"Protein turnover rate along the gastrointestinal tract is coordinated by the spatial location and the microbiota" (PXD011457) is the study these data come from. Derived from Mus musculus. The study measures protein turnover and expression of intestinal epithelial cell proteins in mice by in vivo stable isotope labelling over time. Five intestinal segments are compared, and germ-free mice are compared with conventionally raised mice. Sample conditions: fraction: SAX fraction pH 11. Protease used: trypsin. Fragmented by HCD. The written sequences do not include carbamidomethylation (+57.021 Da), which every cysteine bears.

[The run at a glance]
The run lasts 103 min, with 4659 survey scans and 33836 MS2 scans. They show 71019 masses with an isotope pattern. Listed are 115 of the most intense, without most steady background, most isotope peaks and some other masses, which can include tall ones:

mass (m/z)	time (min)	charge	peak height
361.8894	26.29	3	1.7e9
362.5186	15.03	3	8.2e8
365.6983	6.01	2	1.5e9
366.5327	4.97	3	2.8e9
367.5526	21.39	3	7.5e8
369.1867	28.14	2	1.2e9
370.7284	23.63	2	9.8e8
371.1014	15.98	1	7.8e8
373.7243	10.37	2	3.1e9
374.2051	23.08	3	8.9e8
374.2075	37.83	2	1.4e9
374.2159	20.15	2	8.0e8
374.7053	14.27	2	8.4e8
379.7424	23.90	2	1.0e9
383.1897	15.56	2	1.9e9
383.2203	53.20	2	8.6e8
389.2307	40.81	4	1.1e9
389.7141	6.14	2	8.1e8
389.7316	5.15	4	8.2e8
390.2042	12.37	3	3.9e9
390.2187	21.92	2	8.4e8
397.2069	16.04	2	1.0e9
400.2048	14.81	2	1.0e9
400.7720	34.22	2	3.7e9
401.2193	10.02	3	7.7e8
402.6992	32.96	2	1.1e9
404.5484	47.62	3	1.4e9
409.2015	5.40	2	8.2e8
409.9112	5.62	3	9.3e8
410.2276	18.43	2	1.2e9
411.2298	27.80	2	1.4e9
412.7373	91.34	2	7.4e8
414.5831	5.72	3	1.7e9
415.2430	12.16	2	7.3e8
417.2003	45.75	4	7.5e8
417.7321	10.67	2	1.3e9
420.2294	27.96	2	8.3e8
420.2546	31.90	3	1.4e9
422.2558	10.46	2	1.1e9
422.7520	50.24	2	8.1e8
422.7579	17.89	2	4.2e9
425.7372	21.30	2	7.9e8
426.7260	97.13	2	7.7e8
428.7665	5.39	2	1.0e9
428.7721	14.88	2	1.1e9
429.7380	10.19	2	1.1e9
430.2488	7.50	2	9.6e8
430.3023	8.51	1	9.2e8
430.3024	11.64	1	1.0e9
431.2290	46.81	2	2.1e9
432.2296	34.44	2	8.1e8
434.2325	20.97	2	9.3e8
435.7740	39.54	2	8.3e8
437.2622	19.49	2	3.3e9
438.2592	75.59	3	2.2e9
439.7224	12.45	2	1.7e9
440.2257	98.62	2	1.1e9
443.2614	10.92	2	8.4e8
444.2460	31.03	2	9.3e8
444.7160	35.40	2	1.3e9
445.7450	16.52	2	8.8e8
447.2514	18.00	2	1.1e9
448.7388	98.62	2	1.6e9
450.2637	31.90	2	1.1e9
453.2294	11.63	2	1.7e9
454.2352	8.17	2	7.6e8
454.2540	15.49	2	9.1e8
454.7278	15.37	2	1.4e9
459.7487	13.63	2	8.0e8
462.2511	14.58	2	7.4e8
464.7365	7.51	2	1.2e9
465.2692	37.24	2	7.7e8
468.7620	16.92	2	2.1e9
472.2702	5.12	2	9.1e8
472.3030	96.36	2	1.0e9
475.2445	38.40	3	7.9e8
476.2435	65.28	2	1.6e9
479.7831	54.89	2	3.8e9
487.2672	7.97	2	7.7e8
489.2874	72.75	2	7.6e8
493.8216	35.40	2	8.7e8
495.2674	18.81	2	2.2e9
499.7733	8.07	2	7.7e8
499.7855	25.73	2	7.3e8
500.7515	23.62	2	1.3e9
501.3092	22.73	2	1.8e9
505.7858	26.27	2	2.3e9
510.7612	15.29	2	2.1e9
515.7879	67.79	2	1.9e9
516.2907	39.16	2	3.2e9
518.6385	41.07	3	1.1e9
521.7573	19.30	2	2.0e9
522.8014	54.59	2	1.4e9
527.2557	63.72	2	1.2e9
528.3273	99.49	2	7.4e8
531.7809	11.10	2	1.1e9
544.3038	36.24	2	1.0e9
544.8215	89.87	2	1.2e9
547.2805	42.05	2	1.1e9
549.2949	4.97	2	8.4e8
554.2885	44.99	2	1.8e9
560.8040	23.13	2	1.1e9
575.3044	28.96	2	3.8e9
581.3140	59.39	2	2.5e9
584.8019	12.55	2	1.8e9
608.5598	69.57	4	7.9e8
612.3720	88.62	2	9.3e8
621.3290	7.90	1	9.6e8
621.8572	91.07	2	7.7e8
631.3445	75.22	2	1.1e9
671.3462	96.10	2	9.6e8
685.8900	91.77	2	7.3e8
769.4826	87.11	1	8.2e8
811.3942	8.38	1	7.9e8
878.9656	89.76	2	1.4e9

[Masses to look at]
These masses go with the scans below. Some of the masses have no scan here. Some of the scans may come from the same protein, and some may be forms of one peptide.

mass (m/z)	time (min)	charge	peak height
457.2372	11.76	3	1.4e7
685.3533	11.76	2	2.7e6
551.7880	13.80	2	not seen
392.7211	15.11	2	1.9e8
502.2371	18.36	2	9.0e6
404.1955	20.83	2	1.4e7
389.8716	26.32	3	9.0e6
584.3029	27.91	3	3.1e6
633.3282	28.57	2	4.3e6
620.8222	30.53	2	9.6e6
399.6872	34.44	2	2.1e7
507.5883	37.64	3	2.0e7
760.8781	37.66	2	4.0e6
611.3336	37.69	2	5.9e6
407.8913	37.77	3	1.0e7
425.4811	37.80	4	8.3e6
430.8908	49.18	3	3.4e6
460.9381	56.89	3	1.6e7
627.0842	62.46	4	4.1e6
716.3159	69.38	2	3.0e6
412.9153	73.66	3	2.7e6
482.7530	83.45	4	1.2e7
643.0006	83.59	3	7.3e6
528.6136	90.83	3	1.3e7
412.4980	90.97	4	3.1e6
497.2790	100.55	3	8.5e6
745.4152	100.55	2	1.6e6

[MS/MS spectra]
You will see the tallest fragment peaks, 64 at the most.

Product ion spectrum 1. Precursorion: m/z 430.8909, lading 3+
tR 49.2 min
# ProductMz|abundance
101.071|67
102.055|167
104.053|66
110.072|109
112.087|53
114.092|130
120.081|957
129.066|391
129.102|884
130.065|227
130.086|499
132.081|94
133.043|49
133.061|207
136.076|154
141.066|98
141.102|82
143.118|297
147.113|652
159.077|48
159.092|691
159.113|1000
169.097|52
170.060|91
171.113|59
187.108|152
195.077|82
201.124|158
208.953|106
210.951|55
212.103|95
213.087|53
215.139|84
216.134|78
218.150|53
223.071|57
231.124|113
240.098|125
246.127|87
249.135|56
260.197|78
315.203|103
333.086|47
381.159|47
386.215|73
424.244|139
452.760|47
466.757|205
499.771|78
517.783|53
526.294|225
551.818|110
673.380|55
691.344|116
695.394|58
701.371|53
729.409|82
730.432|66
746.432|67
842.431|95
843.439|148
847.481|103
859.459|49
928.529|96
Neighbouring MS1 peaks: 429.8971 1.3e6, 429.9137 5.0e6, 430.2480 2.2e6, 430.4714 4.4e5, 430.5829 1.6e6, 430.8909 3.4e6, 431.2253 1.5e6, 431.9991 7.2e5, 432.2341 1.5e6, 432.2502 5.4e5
Rank 1: EQWTQRFPAK - near certain, 99%
From: GDP-fucose protein O-fucosyltransferase 1 (Pofut1, Q91ZW2)
Peak labels: 101.07 [imm(Q)]; 102.06 [a1]; 112.09 [imm(R-NH3)]; 120.08 [imm(F)]; 129.10 [y1-H2O]; 130.09 [y1-NH3]; 147.11 [y1]; 159.09 [imm(W)]; 201.12 [y2-NH3]; 218.15 [y2]; 240.10 [b2-H2O]; 315.20 [y3]; 386.22 [int TQR]; 424.24 [y7^2+]; 729.41 [y6-NH3]; 746.43 [y6]; 847.48 [y7]

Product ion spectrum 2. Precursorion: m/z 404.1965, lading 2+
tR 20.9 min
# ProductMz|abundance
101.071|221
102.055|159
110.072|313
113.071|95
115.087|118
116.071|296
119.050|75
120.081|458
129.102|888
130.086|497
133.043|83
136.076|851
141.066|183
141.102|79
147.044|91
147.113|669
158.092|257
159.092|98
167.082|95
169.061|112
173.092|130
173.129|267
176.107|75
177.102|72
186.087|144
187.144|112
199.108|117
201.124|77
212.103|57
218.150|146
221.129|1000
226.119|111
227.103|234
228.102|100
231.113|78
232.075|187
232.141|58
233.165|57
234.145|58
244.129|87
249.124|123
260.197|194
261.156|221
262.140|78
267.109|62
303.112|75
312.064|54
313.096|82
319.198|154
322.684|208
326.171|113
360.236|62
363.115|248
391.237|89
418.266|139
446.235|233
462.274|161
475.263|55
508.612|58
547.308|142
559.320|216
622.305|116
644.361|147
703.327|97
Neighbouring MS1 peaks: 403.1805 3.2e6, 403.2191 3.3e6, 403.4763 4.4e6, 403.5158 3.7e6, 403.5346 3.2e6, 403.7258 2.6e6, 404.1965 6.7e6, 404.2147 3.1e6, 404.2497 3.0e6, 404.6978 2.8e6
Rank 1: NACAMLK - near certain, 99%
From: GDP-fucose protein O-fucosyltransferase 1 (Pofut1, Q91ZW2)
Peak labels: 129.10 [y1-H2O]; 130.09 [y1-NH3]; 133.04 [imm(C(cam))]; 147.11 [y1]; 158.09 [a2]; 169.06 [b2-NH3]; 186.09 [b2]; 260.20 [y2]; 391.24 [y3]; 462.27 [y4]; 622.31 [y5]

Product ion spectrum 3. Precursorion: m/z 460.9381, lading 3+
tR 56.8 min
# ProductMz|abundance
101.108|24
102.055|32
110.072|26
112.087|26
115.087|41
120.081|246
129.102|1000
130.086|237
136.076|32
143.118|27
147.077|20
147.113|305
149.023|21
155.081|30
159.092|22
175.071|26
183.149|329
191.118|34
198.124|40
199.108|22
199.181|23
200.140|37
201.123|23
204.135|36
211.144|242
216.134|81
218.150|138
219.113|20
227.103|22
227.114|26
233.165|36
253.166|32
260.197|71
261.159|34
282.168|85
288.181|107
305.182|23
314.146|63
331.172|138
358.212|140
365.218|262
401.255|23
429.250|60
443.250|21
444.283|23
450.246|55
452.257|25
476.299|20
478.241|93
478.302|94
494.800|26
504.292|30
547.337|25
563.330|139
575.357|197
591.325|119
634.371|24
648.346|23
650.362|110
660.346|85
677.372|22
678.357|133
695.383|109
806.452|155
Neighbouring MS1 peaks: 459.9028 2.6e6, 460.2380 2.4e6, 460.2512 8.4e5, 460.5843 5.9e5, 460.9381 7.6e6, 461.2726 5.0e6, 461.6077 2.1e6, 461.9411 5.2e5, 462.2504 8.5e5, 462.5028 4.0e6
Rank 1: SSRFLSKPIFAK - near certain, 99%
From: Glutathione S-transferase Mu 2 (Gstm2, P15626)
Peak labels: 101.11 [imm(K)]; 112.09 [imm(R-NH3)]; 120.08 [imm(F)]; 129.10 [y1-H2O]; 130.09 [y1-NH3]; 147.08 [a2]; 147.11 [y1]; 175.07 [b2]; 183.15 [int PI-CO]; 191.12 [int FA-CO]; 198.12 [int SK-H2O]; 200.14 [y2-H2O]; 201.12 [y2-NH3]; 211.14 [int PI]; 216.13 [int SK]; 218.15 [y2]; 219.11 [int FA]; 233.17 [int FL-CO]; 261.16 [int FL]; 288.18 [y5^2+]; 314.15 [b3-NH3]; 331.17 [b3]; 358.21 [int PIF]; 365.22 [y3]; 429.25 [int PIFA]; 443.25 [b8-H2O^2+]; 450.25 [a4]; 452.26 [b8^2+]; 478.24 [b4]; 478.30 [y4]; 504.29 [int SRFL]; 563.33 [a5]; 575.36 [y5]; 591.33 [b5]; 650.36 [a6]; 660.35 [b6-H2O]; 678.36 [b6]; 806.45 [b7]

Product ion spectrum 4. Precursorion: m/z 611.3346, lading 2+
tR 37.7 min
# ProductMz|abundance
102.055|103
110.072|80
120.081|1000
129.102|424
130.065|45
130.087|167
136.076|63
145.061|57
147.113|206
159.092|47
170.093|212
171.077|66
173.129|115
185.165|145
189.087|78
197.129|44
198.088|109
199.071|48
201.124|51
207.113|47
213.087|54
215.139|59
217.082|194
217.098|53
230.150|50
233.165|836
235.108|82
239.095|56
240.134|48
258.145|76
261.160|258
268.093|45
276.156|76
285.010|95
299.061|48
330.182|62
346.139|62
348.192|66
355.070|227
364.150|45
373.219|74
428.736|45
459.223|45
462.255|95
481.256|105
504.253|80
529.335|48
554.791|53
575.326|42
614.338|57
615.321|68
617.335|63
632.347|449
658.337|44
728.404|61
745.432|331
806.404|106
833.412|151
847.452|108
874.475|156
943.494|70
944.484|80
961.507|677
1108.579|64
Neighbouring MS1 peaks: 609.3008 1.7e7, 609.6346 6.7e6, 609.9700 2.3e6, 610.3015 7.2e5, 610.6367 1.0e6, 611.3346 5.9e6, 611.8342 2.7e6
Rank 1: LFSELGSRNAK - near certain, 99%
From: Protein FAM3A (Fam3a, Q9D8T0)
Peak labels: 102.06 [imm(E)]; 120.08 [imm(F)]; 129.10 [y1-H2O]; 130.09 [y1-NH3]; 145.06 [int GS]; 147.11 [y1]; 189.09 [int SE-CO]; 199.07 [int SE-H2O]; 201.12 [y2-NH3]; 207.11 [int FS-CO]; 217.08 [int SE]; 217.10 [int FS-H2O]; 233.17 [a2]; 235.11 [int FS]; 240.13 [int LGS-H2O]; 258.15 [int LGS]; 261.16 [b2]; 330.18 [b3-H2O]; 346.14 [int FSE-H2O]; 348.19 [b3]; 364.15 [int FSE]; 373.22 [y7^2+]; 428.74 [y8-H2O^2+]; 459.22 [b4-H2O]; 481.26 [y9^2+]; 554.79 [y10^2+]; 575.33 [y5]; 614.34 [y6-H2O]; 615.32 [y6-NH3]; 632.35 [y6]; 728.40 [y7-NH3]; 745.43 [y7]; 874.48 [y8]; 943.49 [y9-H2O]; 944.48 [y9-NH3]; 961.51 [y9]; 1108.58 [y10]

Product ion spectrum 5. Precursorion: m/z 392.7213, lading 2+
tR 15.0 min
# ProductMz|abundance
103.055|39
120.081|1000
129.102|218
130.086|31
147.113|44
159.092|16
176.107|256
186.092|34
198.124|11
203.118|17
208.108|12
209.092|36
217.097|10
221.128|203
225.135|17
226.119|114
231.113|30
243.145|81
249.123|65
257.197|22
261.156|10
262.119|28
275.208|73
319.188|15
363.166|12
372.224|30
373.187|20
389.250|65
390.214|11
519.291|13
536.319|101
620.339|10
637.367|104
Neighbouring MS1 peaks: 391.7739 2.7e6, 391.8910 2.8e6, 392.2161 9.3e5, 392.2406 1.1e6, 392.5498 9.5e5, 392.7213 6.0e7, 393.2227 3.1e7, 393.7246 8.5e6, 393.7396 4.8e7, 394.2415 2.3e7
Rank 1: unassigned

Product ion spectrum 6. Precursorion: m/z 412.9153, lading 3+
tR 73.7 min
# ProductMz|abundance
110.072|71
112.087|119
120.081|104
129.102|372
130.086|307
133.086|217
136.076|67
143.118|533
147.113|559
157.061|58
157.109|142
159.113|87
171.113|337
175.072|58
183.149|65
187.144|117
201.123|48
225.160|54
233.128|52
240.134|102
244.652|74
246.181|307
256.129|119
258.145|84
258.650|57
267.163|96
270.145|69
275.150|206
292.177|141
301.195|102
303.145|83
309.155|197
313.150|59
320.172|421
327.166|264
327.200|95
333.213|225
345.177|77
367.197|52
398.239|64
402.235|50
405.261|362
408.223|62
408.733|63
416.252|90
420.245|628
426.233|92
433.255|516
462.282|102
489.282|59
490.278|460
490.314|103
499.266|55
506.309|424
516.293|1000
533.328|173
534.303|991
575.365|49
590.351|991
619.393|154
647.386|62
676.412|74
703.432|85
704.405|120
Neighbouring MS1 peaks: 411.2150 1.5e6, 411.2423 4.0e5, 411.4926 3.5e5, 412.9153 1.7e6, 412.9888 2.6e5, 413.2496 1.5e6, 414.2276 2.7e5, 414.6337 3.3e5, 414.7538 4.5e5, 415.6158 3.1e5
Rank 1: RYLTIGLSSVK - near certain, 99%
From: Alpha-1,3-mannosyl-glycoprotein 4-beta-N-acetylglucosaminyltransferase C (Mgat4c, Q9D306)
Peak labels: 112.09 [imm(R-NH3)]; 129.10 [y1-H2O]; 130.09 [y1-NH3]; 136.08 [imm(Y)]; 143.12 [int IG-CO]; 147.11 [y1]; 157.06 [int SS-H2O]; 171.11 [int IG]; 175.07 [int SS]; 201.12 [int LS]; 240.13 [int GLS-H2O]; 246.18 [y2]; 258.15 [int GLS]; 258.65 [b4-H2O^2+]; 292.18 [a2]; 303.15 [b2-NH3]; 320.17 [b2]; 333.21 [y3]; 345.18 [int GLSS]; 402.24 [y4-H2O]; 405.26 [a3]; 420.25 [y4]; 433.26 [b3]; 506.31 [a4]; 516.29 [b4-H2O]; 533.33 [y5]; 534.30 [b4]; 590.35 [y6]; 619.39 [a5]; 647.39 [b5]; 676.41 [a6]; 703.43 [y7]; 704.41 [b6]

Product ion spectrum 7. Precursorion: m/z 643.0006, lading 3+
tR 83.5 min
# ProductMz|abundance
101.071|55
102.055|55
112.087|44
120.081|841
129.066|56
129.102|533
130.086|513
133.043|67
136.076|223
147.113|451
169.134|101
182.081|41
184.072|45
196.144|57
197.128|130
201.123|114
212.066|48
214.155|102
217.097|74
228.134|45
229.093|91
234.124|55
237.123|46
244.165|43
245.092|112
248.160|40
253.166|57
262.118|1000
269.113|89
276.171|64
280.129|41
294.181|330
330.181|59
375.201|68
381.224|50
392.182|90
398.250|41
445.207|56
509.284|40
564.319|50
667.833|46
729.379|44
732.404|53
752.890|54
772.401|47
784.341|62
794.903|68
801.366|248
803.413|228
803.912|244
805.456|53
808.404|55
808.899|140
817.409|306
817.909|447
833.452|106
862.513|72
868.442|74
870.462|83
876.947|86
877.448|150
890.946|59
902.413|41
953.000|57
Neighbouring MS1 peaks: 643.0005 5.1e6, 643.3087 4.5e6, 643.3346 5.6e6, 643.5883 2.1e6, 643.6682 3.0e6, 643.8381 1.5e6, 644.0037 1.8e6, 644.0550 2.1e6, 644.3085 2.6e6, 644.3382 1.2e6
Rank 1: QIRQCDTYLRLGEFK - near certain, 99%
From: Alpha-1,3-mannosyl-glycoprotein 4-beta-N-acetylglucosaminyltransferase C (Mgat4c, Q9D306)
Peak labels: 101.07 [a1]; 102.06 [imm(E)]; 112.09 [imm(R-NH3)]; 120.08 [imm(F)]; 129.10 [y1-H2O]; 130.09 [y1-NH3]; 133.04 [imm(C(cam))]; 136.08 [imm(Y)]; 147.11 [y1]; 214.16 [a2]; 276.17 [y2-H2O]; 294.18 [y2]; 381.22 [b3-NH3]; 392.18 [b6-H2O^2+]; 398.25 [b3]; 509.28 [b4-NH3]; 667.83 [b10^2+]; 732.40 [y6-NH3]; 752.89 [b12^2+]; 784.34 [b6-NH3]; 801.37 [b6]; 808.40 [b13-H2O^2+]; 808.90 [b13-NH3^2+]; 817.41 [b13^2+]; 817.91 [b13^2+ iso1]; 862.51 [y7]; 890.95 [b14^2+]; 902.41 [b7]

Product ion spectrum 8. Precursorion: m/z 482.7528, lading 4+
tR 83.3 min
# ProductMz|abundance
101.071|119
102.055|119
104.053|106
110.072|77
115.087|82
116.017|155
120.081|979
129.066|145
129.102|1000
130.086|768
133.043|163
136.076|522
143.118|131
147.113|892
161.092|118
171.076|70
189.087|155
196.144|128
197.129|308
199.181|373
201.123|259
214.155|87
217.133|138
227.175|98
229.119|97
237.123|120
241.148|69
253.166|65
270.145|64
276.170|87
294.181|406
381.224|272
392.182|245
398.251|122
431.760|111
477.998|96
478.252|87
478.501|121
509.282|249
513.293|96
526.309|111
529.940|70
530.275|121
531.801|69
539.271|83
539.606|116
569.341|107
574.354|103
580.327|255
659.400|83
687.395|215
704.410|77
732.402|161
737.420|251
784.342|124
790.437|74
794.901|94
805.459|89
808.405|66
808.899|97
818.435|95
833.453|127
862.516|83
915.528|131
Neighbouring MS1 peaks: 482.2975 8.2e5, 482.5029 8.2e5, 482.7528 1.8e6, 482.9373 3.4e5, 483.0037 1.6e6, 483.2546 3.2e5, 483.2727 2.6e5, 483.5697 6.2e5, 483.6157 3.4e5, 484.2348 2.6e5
Rank 1: QIRQCDTYLRLGEFK isolated at M+1 - very likely, 90%
From: Alpha-1,3-mannosyl-glycoprotein 4-beta-N-acetylglucosaminyltransferase C (Mgat4c, Q9D306)
Peak labels: 101.07 [a1]; 102.06 [imm(E)]; 120.08 [imm(F)]; 129.10 [y1-H2O]; 130.09 [y1-NH3]; 133.04 [imm(C(cam))]; 136.08 [imm(Y)]; 147.11 [y1]; 214.16 [a2]; 276.17 [y2-H2O]; 294.18 [y2]; 381.22 [b3-NH3]; 392.18 [b6-H2O^2+]; 398.25 [b3]; 431.76 [y7^2+]; 478.00 [prec-H2O^4+]; 478.25 [prec-H2O^4+ iso1]; 478.50 [prec-H2O^4+ iso2]; 509.28 [b4-NH3]; 513.29 [y8^2+]; 526.31 [b4]; 732.40 [y6-NH3]; 784.34 [b6-NH3]; 808.41 [b13-H2O^2+]; 808.90 [b13-NH3^2+]; 862.52 [y7]

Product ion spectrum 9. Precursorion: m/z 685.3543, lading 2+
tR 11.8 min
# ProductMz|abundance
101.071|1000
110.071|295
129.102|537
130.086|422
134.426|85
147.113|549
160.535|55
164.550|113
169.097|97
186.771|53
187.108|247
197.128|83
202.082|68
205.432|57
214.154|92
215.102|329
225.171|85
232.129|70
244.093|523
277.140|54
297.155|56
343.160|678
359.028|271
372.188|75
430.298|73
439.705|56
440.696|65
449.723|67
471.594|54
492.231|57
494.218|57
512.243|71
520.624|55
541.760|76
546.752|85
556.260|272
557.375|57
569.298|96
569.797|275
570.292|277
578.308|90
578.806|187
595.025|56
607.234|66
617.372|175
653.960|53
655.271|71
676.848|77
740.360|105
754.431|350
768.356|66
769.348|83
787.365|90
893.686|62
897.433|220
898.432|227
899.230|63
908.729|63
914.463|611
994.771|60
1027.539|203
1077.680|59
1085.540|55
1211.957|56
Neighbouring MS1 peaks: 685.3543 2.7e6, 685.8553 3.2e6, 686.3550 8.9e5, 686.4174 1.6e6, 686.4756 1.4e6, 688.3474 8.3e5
Rank 1: VDQICHRNSIK - near certain, 99%
From: SUMO-activating enzyme subunit 1 (Sae1, Q9R1T2)
Peak labels: 101.07 [imm(Q)]; 110.07 [imm(H)]; 129.10 [y1-H2O]; 130.09 [y1-NH3]; 147.11 [y1]; 187.11 [a2]; 202.08 [int NS]; 215.10 [b2]; 244.09 [int DQ]; 343.16 [b3]; 512.24 [b8^2+]; 546.75 [b9-H2O^2+]; 569.30 [y9-H2O^2+]; 569.80 [y9-NH3^2+]; 578.31 [y9^2+]; 617.37 [y5]; 754.43 [y6]; 897.43 [y7-NH3]; 898.43 [y7-NH3 iso1]; 914.46 [y7]; 1027.54 [y8]

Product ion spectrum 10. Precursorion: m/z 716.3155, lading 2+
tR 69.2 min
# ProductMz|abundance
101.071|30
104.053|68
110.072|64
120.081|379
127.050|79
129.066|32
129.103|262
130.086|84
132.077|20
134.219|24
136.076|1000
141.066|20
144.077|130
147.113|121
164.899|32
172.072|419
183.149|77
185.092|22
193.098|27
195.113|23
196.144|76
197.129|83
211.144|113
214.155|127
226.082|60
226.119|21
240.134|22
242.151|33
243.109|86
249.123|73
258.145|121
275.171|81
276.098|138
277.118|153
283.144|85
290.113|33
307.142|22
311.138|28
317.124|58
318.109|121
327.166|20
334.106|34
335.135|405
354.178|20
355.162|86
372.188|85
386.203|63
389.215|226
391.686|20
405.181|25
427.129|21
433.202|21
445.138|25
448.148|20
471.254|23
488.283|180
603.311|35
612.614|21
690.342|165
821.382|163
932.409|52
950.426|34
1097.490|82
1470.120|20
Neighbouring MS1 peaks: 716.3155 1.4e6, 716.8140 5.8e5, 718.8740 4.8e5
Rank 1: NGYFEMSDVNQK - near certain, 99%
From: Alpha-1,3-mannosyl-glycoprotein 4-beta-N-acetylglucosaminyltransferase C (Mgat4c, Q9D306)
Peak labels: 101.07 [imm(Q)]; 104.05 [imm(M)]; 120.08 [imm(F)]; 129.10 [y1-H2O]; 130.09 [y1-NH3]; 136.08 [imm(Y)]; 144.08 [a2]; 147.11 [y1]; 172.07 [b2]; 243.11 [int NQ]; 249.12 [int FE-CO]; 258.15 [y2-NH3]; 275.17 [y2]; 277.12 [int FE]; 283.14 [int YF-CO]; 307.14 [a3]; 311.14 [int YF]; 317.12 [b3-H2O]; 318.11 [b3-NH3]; 334.11 [int MSD]; 335.14 [b3]; 372.19 [y3-NH3]; 389.22 [y3]; 471.25 [y4-NH3]; 488.28 [y4]; 603.31 [y5]; 690.34 [y6]; 821.38 [y7]; 932.41 [y8-H2O]; 950.43 [y8]; 1097.49 [y9]

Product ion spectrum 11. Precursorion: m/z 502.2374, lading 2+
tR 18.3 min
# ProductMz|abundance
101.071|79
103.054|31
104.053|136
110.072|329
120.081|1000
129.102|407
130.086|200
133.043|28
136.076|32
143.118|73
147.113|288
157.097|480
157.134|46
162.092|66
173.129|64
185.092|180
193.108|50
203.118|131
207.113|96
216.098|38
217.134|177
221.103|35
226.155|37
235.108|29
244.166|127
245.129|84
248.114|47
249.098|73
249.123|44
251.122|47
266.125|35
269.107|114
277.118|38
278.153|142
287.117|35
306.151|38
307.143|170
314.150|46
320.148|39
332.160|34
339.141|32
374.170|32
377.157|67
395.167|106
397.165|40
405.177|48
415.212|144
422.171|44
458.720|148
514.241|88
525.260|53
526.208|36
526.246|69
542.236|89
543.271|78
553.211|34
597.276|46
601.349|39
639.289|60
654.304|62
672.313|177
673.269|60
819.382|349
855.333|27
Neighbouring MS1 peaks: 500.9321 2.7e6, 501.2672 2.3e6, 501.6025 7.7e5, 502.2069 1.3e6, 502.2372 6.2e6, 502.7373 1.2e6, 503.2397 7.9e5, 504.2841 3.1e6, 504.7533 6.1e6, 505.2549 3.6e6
Rank 1: SPFEQHMK - near certain, 99%
From: Protein FAM3A (Fam3a, Q9D8T0)
Peak labels: 101.07 [imm(Q)]; 104.05 [imm(M)]; 110.07 [imm(H)]; 120.08 [imm(F)]; 129.10 [y1-H2O]; 130.09 [y1-NH3]; 147.11 [y1]; 157.10 [a2]; 185.09 [b2]; 217.13 [int PF-CO]; 245.13 [int PF]; 249.12 [int FE-CO]; 266.13 [int QH]; 269.11 [int HM]; 277.12 [int FE]; 278.15 [y2]; 314.15 [b3-H2O]; 332.16 [b3]; 374.17 [int PFE]; 377.16 [int EQH-H2O]; 395.17 [int EQH]; 397.17 [int QHM]; 405.18 [int FEQ]; 415.21 [y3]; 458.72 [y7^2+]; 525.26 [y4-H2O]; 526.21 [int EQHM]; 526.25 [y4-NH3]; 542.24 [int FEQH]; 543.27 [y4]; 639.29 [int PFEQH]; 654.30 [y5-H2O]; 672.31 [y5]; 819.38 [y6]

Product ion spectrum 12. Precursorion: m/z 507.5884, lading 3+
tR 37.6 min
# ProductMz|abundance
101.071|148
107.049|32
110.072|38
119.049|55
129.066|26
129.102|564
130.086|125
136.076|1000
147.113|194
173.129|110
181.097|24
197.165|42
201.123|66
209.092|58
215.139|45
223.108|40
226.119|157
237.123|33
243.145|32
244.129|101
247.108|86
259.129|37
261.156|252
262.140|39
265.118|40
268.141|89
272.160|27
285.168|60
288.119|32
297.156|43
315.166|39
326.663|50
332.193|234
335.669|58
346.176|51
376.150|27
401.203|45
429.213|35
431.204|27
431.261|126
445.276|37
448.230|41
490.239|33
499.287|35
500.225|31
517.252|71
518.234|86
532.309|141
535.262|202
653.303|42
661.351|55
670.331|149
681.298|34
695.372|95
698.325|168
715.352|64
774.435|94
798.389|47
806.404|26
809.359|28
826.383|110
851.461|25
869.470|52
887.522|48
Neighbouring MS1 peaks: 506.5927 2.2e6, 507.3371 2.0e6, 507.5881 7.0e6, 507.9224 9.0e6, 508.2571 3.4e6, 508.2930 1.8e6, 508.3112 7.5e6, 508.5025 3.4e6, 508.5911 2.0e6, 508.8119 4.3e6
Rank 1: QRYSYQYTVANK - near certain, 99%
From: Endoplasmic reticulum-Golgi intermediate compartment protein 1 (Ergic1, Q9DC16)
Peak labels: 101.07 [a1]; 129.10 [y1-H2O]; 130.09 [y1-NH3]; 136.08 [imm(Y)]; 147.11 [y1]; 173.13 [int TV-CO]; 201.12 [int TV]; 237.12 [int YT-CO]; 243.15 [y2-H2O]; 244.13 [y2-NH3]; 247.11 [int YT-H2O]; 259.13 [b4-H2O^2+]; 261.16 [y2]; 265.12 [int YT]; 268.14 [b2-NH3]; 272.16 [int TVA]; 285.17 [b2]; 315.17 [y3-NH3]; 332.19 [y3]; 431.20 [b3-NH3]; 431.26 [y4]; 448.23 [b3]; 517.25 [b4-H2O]; 518.23 [b4-NH3]; 532.31 [y5]; 535.26 [b4]; 670.33 [a5]; 681.30 [b5-NH3]; 695.37 [y6]; 698.33 [b5]; 798.39 [a6]; 806.40 [y7-NH3]; 809.36 [b6-NH3]; 826.38 [b6]

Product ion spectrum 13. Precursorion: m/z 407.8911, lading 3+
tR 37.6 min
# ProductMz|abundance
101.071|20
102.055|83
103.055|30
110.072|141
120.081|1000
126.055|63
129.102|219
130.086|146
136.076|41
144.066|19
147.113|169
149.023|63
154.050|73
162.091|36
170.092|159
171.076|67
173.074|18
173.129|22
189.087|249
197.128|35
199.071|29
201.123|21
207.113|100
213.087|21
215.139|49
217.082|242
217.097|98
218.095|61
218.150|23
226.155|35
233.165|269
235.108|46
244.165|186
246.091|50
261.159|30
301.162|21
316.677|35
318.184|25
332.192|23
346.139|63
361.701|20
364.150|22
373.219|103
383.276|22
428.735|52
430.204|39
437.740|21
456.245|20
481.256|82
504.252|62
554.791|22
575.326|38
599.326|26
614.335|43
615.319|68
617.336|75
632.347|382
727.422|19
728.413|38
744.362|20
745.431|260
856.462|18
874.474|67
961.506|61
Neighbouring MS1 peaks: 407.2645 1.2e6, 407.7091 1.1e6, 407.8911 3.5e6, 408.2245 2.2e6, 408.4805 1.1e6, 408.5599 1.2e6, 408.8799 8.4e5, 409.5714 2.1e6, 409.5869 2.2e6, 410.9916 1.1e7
Same neutral mass as scan 4, at another charge and at about the same time. Recurring here: scan 4's y5, y6, y7, y7^2+, y8, y9, y9^2+ and y10^2+.
Rank 1: LFSELGSRNAK - near certain, 99%
From: Protein FAM3A (Fam3a, Q9D8T0)
Peak labels: 102.06 [imm(E)]; 120.08 [imm(F)]; 129.10 [y1-H2O]; 130.09 [y1-NH3]; 147.11 [y1]; 189.09 [int SE-CO]; 199.07 [int SE-H2O]; 201.12 [y2-NH3]; 207.11 [int FS-CO]; 217.08 [int SE]; 217.10 [int FS-H2O]; 218.15 [y2]; 233.17 [a2]; 235.11 [int FS]; 261.16 [b2]; 301.16 [int GSR]; 316.68 [y6^2+]; 332.19 [y3]; 346.14 [int FSE-H2O]; 364.15 [int FSE]; 373.22 [y7^2+]; 428.74 [y8-H2O^2+]; 437.74 [y8^2+]; 481.26 [y9^2+]; 554.79 [y10^2+]; 575.33 [y5]; 614.34 [y6-H2O]; 615.32 [y6-NH3]; 632.35 [y6]; 727.42 [y7-H2O]; 745.43 [y7]; 856.46 [y8-H2O]; 874.47 [y8]; 961.51 [y9]

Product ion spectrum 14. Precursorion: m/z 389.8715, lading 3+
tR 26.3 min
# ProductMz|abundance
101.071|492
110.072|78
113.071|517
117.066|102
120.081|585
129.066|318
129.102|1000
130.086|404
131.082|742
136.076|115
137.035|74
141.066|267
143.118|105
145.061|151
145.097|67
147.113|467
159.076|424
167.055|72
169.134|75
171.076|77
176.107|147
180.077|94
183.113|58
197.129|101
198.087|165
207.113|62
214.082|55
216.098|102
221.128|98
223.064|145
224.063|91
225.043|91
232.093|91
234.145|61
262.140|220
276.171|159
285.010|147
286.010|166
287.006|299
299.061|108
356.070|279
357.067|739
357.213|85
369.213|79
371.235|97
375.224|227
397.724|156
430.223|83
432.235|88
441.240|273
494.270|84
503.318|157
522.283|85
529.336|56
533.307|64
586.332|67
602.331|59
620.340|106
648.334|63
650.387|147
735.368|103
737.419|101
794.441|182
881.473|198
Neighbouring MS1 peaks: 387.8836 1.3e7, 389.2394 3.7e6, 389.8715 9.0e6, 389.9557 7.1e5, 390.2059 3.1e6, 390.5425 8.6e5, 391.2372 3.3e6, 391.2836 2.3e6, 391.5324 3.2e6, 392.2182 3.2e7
Rank 1: none found

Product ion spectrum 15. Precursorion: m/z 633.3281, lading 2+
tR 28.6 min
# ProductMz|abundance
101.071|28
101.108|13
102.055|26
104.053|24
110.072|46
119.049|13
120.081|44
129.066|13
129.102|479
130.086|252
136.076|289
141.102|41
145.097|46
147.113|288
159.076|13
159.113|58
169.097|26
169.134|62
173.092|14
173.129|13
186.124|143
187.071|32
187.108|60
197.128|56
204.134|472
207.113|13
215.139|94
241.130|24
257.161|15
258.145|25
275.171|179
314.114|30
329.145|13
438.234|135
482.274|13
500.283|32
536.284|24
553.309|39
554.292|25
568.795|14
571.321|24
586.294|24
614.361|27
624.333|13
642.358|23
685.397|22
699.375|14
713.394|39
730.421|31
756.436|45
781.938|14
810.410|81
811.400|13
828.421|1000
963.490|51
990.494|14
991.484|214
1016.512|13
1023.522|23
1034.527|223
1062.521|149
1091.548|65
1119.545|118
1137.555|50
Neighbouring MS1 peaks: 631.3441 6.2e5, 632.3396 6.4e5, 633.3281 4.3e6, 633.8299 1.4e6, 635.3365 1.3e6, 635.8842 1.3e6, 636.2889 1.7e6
Rank 1: ELTRAAADYAGK - near certain, 99%
From: DNA polymerase delta catalytic subunit (Pold1, P52431)
Peak labels: 101.07 [int AG-CO]; 101.11 [imm(K)]; 102.06 [a1]; 129.07 [int AG]; 129.10 [y1-H2O]; 130.09 [y1-NH3]; 136.08 [imm(Y)]; 147.11 [y1]; 159.08 [int AD-CO]; 186.12 [y2-H2O]; 187.07 [int AD]; 187.11 [y2-NH3]; 204.13 [y2]; 215.14 [a2]; 257.16 [y3-H2O]; 258.15 [y3-NH3]; 275.17 [y3]; 329.15 [int AAAD]; 438.23 [y4]; 482.27 [b4-H2O]; 500.28 [b4]; 553.31 [b5-H2O]; 554.29 [b5-NH3]; 571.32 [b5]; 614.36 [a6]; 642.36 [b6]; 685.40 [a7]; 713.39 [b7]; 810.41 [b8-H2O]; 811.40 [b8-NH3]; 828.42 [b8]; 963.49 [a9]; 991.48 [b9]; 1023.52 [y10]; 1034.53 [a10]; 1062.52 [b10]; 1091.55 [a11]; 1119.55 [b11]

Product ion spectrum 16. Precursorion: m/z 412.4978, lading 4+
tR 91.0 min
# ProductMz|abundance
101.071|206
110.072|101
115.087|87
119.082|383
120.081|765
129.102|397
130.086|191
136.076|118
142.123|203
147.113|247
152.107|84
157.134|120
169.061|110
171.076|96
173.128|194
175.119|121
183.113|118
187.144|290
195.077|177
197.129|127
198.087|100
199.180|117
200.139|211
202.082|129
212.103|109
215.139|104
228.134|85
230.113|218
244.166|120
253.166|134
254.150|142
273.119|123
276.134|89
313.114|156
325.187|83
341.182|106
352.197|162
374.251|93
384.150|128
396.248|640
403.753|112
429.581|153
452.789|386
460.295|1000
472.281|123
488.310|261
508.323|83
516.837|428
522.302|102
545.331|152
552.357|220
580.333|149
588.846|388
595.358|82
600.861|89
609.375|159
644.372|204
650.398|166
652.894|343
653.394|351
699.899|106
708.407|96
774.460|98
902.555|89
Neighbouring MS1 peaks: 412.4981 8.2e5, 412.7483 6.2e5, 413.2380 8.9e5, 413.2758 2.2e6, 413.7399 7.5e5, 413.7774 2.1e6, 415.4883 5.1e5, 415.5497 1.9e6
Rank 1: ITQSNAILRYLARK - likely, 70%; else ITQSNAILRYIARK - long shot, 30%
From: Glutathione S-transferase Mu 2 (Gstm2, P15626) (or a close relative)
Peak labels, assuming the first: 101.07 [imm(Q)]; 129.10 [y1-H2O]; 130.09 [y1-NH3]; 136.08 [imm(Y)]; 147.11 [y1]; 187.14 [a2]; 197.13 [b2-H2O]; 215.14 [b2]; 273.12 [int SNA]; 325.19 [b3-H2O]; 374.25 [y3]; 403.75 [y6^2+]; 460.30 [y7^2+]; 508.32 [y8-NH3^2+]; 516.84 [y8^2+]; 552.36 [y9^2+]; 600.86 [y10-NH3^2+]; 609.38 [y10^2+]; 650.40 [y5]; 652.89 [y11^2+]; 653.39 [y11^2+ iso1]; 708.41 [y12-NH3^2+]; 902.56 [y7-NH3]

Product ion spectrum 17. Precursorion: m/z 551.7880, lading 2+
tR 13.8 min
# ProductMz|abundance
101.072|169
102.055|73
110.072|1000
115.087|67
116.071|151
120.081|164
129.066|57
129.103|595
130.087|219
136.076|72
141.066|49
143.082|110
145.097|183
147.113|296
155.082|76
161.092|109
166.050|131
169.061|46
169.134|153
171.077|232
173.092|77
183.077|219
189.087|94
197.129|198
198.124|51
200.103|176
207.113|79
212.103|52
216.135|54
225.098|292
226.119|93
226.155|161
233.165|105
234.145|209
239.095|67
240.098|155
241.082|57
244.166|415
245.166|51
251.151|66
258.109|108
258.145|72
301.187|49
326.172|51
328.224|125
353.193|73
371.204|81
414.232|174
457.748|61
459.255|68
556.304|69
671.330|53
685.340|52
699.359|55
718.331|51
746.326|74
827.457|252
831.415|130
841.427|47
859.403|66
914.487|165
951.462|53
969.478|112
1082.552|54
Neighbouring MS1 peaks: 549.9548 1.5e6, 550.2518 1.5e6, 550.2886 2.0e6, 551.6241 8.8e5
Rank 1: STSPGRCLPK - near certain, 99%
From: RNA-binding protein 26 (Rbm26, Q6NZN0)
Peak labels: 129.10 [y1-H2O]; 130.09 [y1-NH3]; 147.11 [y1]; 161.09 [a2]; 171.08 [b2-H2O]; 189.09 [b2]; 226.16 [y2-H2O]; 244.17 [y2]; 258.11 [b3-H2O]; 414.23 [y7^2+]; 457.75 [y8^2+]; 718.33 [a7]; 746.33 [b7]; 827.46 [y7]; 831.42 [a8]; 859.40 [b8]; 914.49 [y8]

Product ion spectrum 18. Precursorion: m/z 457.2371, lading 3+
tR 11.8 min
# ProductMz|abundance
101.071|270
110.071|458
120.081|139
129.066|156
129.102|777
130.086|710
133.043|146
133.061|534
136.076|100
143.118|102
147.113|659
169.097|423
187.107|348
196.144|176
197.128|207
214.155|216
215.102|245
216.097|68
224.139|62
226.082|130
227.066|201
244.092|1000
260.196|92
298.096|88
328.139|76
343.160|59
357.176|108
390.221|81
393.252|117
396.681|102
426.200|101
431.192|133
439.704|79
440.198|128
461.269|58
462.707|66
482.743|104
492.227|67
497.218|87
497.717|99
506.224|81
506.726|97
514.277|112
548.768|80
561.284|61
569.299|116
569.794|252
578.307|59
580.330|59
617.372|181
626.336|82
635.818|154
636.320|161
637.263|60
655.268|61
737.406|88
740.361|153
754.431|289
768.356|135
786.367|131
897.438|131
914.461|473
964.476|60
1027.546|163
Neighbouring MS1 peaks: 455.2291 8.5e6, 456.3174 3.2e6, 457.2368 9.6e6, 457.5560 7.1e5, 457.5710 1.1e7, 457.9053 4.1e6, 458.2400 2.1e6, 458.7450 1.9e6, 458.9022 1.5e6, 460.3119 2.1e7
Same neutral mass as scan 9, in a different charge state and at about the same time. Recurring here: that scan's b2, b3, y1, y5, y6, y7, y8 and y9^2+.
Rank 1: VDQICHRNSIK - near certain, 99%
From: SUMO-activating enzyme subunit 1 (Sae1, Q9R1T2)
Peak labels: 101.07 [imm(Q)]; 110.07 [imm(H)]; 129.10 [y1-H2O]; 130.09 [y1-NH3]; 133.04 [imm(C(cam))]; 147.11 [y1]; 187.11 [a2]; 215.10 [b2]; 260.20 [y2]; 343.16 [b3]; 357.18 [int DQI]; 461.27 [y4]; 514.28 [y8^2+]; 569.30 [y9-H2O^2+]; 569.79 [y9-NH3^2+]; 578.31 [y9^2+]; 617.37 [y5]; 635.82 [y10^2+]; 636.32 [y10^2+ iso1]; 737.41 [y6-NH3]; 754.43 [y6]; 897.44 [y7-NH3]; 914.46 [y7]; 1027.55 [y8]

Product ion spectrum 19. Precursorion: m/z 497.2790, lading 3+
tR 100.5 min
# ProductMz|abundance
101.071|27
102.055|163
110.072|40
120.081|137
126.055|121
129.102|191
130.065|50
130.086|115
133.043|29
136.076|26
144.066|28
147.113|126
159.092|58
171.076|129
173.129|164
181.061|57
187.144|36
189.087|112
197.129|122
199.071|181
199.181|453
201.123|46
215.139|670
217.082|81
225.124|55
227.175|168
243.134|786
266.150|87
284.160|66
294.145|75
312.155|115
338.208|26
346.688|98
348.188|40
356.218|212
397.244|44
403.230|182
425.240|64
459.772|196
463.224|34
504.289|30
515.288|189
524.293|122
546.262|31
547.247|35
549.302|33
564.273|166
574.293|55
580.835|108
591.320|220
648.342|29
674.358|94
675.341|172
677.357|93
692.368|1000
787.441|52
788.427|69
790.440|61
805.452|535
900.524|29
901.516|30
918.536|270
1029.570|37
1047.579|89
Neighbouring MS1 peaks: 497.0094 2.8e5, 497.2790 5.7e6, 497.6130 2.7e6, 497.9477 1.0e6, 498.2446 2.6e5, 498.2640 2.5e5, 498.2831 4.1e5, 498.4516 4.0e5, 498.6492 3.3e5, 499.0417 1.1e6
Rank 1: ESILELITSRSNK - near certain, 99%
From: Annexin A6 (Anxa6, P14824)
Peak labels: 102.06 [a1]; 129.10 [y1-H2O]; 130.09 [y1-NH3]; 147.11 [y1]; 173.13 [int SI-CO]; 187.14 [int IT-CO]; 189.09 [a2]; 197.13 [int IT-H2O]; 199.07 [b2-H2O]; 199.18 [int IL-CO]; 201.12 [int SI]; 215.14 [int IT]; 217.08 [b2]; 225.12 [int LE-H2O]; 227.18 [int IL]; 243.13 [int LE]; 312.16 [b3-H2O]; 338.21 [int ILE-H2O]; 346.69 [y6^2+]; 348.19 [y3]; 356.22 [int ILE]; 403.23 [y7^2+]; 425.24 [b4-H2O]; 459.77 [y8^2+]; 504.29 [y4]; 515.29 [y9-H2O^2+]; 524.29 [y9^2+]; 574.29 [y5-NH3]; 580.84 [y10^2+]; 591.32 [y5]; 674.36 [y6-H2O]; 675.34 [y6-NH3]; 692.37 [y6]; 787.44 [y7-H2O]; 788.43 [y7-NH3]; 805.45 [y7]; 900.52 [y8-H2O]; 901.52 [y8-NH3]; 918.54 [y8]; 1029.57 [y9-H2O]; 1047.58 [y9]

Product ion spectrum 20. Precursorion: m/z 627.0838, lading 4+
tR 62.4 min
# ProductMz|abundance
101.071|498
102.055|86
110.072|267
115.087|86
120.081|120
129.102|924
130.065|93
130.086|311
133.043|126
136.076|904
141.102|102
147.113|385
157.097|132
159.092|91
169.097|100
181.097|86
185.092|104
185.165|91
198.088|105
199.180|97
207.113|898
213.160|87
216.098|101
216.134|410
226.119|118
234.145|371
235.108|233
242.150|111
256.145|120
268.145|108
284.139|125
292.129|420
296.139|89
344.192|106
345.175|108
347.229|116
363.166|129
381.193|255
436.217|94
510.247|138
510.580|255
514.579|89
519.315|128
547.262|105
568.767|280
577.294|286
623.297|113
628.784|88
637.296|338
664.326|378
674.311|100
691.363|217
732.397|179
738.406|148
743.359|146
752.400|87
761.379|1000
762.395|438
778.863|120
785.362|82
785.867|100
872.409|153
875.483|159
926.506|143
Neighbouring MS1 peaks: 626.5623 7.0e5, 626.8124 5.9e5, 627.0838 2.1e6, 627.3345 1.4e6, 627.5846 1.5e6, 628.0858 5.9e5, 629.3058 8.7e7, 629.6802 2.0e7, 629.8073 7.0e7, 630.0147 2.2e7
Rank 1: AYGASKPFGKPAGTGLLQPSGGTQSK - very likely, 90%
From: Replication protein A 70 kDa DNA-binding subunit (Rpa1, Q8VEE4)
Peak labels: 101.07 [imm(Q)]; 120.08 [imm(F)]; 129.10 [y1-H2O]; 130.09 [y1-NH3]; 136.08 [imm(Y)]; 141.10 [int PA-CO]; 147.11 [y1]; 157.10 [int PS-CO]; 169.10 [int PA]; 185.09 [int PS]; 198.09 [int QS-H2O]; 207.11 [a2]; 216.10 [int QS]; 216.13 [y2-H2O]; 226.12 [int QP]; 234.15 [y2]; 235.11 [b2]; 242.15 [int LQ]; 292.13 [b3]; 344.19 [y3-H2O]; 345.18 [y3-NH3]; 363.17 [b4]; 381.19 [y8^2+]; 436.22 [y9-H2O^2+]; 577.29 [y6]; 664.33 [y7]; 752.40 [b16^2+]; 761.38 [y8]; 872.41 [y9-NH3]

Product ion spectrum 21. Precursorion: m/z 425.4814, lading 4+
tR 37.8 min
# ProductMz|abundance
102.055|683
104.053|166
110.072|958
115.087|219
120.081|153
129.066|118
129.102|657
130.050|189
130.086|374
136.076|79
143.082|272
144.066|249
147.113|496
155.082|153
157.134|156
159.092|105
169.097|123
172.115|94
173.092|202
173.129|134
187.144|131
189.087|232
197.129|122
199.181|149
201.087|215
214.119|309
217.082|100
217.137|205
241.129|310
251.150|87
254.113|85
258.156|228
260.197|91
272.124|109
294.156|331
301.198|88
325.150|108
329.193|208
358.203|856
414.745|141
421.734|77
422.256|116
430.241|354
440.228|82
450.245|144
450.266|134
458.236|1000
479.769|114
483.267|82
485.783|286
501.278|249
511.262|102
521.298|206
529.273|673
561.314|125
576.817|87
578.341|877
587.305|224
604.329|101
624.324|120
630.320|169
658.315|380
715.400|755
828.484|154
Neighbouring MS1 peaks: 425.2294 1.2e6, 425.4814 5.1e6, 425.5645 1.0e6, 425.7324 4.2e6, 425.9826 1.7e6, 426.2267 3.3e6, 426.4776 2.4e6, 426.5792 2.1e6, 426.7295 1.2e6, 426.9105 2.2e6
Rank 1: TRAEAEAAAIHGARFK - near certain, 99%
From: RNA-binding protein 26 (Rbm26, Q6NZN0)
Peak labels: 102.06 [imm(E)]; 110.07 [imm(H)]; 115.09 [int AA-CO]; 120.08 [imm(F)]; 129.07 [int GA]; 129.10 [y1-H2O]; 130.09 [y1-NH3]; 143.08 [int AA]; 147.11 [y1]; 173.09 [int AE-CO]; 201.09 [int AE]; 214.12 [int AAA]; 241.13 [b2-NH3]; 251.15 [int IH]; 254.11 [int AEA-H2O]; 258.16 [b2]; 272.12 [int AEA]; 301.20 [a3]; 329.19 [b3]; 358.20 [y6^2+]; 414.75 [y7^2+]; 430.24 [a4]; 440.23 [b4-H2O]; 450.27 [y8^2+]; 458.24 [b4]; 485.78 [y9^2+]; 501.28 [a5]; 511.26 [b5-H2O]; 521.30 [y10^2+]; 529.27 [b5]; 561.31 [y5-NH3]; 576.82 [y11-H2O^2+]; 578.34 [y5]; 630.32 [a6]; 658.32 [b6]; 715.40 [y6]; 828.48 [y7]

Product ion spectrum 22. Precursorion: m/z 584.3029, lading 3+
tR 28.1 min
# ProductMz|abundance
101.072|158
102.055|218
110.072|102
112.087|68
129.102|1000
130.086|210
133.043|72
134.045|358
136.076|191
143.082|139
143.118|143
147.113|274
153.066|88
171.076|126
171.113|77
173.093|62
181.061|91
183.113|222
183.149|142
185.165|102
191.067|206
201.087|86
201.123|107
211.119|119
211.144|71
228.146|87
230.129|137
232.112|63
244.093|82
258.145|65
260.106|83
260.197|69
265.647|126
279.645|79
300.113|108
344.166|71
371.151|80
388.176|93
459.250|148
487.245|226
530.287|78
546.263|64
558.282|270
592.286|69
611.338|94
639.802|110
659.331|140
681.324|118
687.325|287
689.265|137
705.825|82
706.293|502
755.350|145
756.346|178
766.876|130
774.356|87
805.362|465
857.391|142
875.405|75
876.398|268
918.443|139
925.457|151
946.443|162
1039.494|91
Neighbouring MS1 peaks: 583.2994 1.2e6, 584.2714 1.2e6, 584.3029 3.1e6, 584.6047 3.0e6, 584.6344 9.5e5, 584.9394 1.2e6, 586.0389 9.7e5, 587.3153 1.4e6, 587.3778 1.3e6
Rank 1: KVIDQQNGLYRCEK - very likely, 90%
From: Replication protein A 70 kDa DNA-binding subunit (Rpa1, Q8VEE4)
Peak labels: 101.07 [imm(Q)]; 102.06 [imm(E)]; 112.09 [imm(R-NH3)]; 129.10 [y1-H2O]; 130.09 [y1-NH3]; 133.04 [imm(C(cam))]; 136.08 [imm(Y)]; 147.11 [y1]; 211.14 [b2-NH3]; 258.15 [y2-H2O]; 592.29 [y4]; 639.80 [y10-NH3^2+]; 705.83 [y11^2+]; 755.35 [y5]; 925.46 [y7]; 1039.49 [y8]

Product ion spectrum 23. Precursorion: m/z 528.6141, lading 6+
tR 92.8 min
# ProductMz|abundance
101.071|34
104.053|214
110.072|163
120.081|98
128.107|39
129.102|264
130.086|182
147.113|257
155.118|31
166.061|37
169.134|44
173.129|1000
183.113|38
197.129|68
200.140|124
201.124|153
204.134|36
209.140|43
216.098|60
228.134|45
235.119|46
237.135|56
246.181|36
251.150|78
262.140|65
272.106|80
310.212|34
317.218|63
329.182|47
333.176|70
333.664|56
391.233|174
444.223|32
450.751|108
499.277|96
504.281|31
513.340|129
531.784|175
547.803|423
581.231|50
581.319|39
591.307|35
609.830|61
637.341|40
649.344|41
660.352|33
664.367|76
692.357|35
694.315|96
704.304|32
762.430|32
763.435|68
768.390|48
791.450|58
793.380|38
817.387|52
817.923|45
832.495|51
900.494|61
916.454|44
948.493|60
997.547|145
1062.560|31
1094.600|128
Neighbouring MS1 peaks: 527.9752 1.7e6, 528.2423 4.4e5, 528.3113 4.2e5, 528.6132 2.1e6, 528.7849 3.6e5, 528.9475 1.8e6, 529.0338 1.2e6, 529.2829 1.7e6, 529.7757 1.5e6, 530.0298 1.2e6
Rank 1: no peptide assigned

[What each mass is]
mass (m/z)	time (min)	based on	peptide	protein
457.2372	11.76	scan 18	VDQICHRNSIK	Sae1
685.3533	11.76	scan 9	VDQICHRNSIK	Sae1
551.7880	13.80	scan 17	STSPGRCLPK	Rbm26
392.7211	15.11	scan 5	unknown	-
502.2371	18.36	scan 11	SPFEQHMK	Fam3a
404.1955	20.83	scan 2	NACAMLK	Pofut1
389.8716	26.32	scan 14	unknown	-
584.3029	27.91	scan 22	KVIDQQNGLYRCEK	Rpa1
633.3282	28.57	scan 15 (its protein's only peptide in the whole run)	ELTRAAADYAGK	Pold1 (rests on one peptide)
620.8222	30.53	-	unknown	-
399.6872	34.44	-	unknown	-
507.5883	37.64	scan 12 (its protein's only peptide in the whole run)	QRYSYQYTVANK	Ergic1 (rests on one peptide)
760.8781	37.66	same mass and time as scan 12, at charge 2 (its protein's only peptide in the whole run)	QRYSYQYTVANK	Ergic1 (rests on one peptide)
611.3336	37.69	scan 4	LFSELGSRNAK	Fam3a
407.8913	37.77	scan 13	LFSELGSRNAK	Fam3a
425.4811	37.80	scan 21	TRAEAEAAAIHGARFK	Rbm26
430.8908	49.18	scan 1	EQWTQRFPAK	Pofut1
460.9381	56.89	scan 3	SSRFLSKPIFAK	Gstm2
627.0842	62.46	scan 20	AYGASKPFGKPAGTGLLQPSGGTQSK	Rpa1
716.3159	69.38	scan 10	NGYFEMSDVNQK	Mgat4c
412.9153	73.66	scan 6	RYLTIGLSSVK	Mgat4c
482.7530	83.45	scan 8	QIRQCDTYLRLGEFK isolated at M+1	Mgat4c
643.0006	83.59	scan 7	QIRQCDTYLRLGEFK	Mgat4c
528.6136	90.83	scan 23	unknown	-
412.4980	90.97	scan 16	ITQSNAILRYLARK (I or L uncertain)	Gstm2 (or a close relative)
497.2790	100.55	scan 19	ESILELITSRSNK	Anxa6
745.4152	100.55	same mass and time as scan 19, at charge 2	ESILELITSRSNK	Anxa6

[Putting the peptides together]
- Scans 1 and 2: 2 peptides of GDP-fucose protein O-fucosyltransferase 1 (Pofut1, Q91ZW2). These scans cover residues 181-190 and 252-258 of its 393 residues.
- Scans 3 and 16: 2 peptides of Glutathione S-transferase Mu 2 (Gstm2, P15626). These scans cover residues 70-83 and 200-211 of its 218 residues. 1 of the peptides could also come from a close relative.
- Scans 4, 11 and 13: 2 peptides of Protein FAM3A (Fam3a, Q9D8T0). These scans cover residues 165-175 and 195-202 of its 230 residues.
- Scans 6, 7, 8 and 10: 3 peptides of Alpha-1,3-mannosyl-glycoprotein 4-beta-N-acetylglucosaminyltransferase C (Mgat4c, Q9D306). These scans cover residues 99-109 and 422-448 of its 478 residues.
- Scans 17 and 21: 2 peptides of RNA-binding protein 26 (Rbm26, Q6NZN0). These scans cover residues 798-807 and 939-954 of its 1012 residues.
- Scans 20 and 22: 2 peptides of Replication protein A 70 kDa DNA-binding subunit (Rpa1, Q8VEE4). These scans cover residues 167-192 and 498-511 of its 623 residues.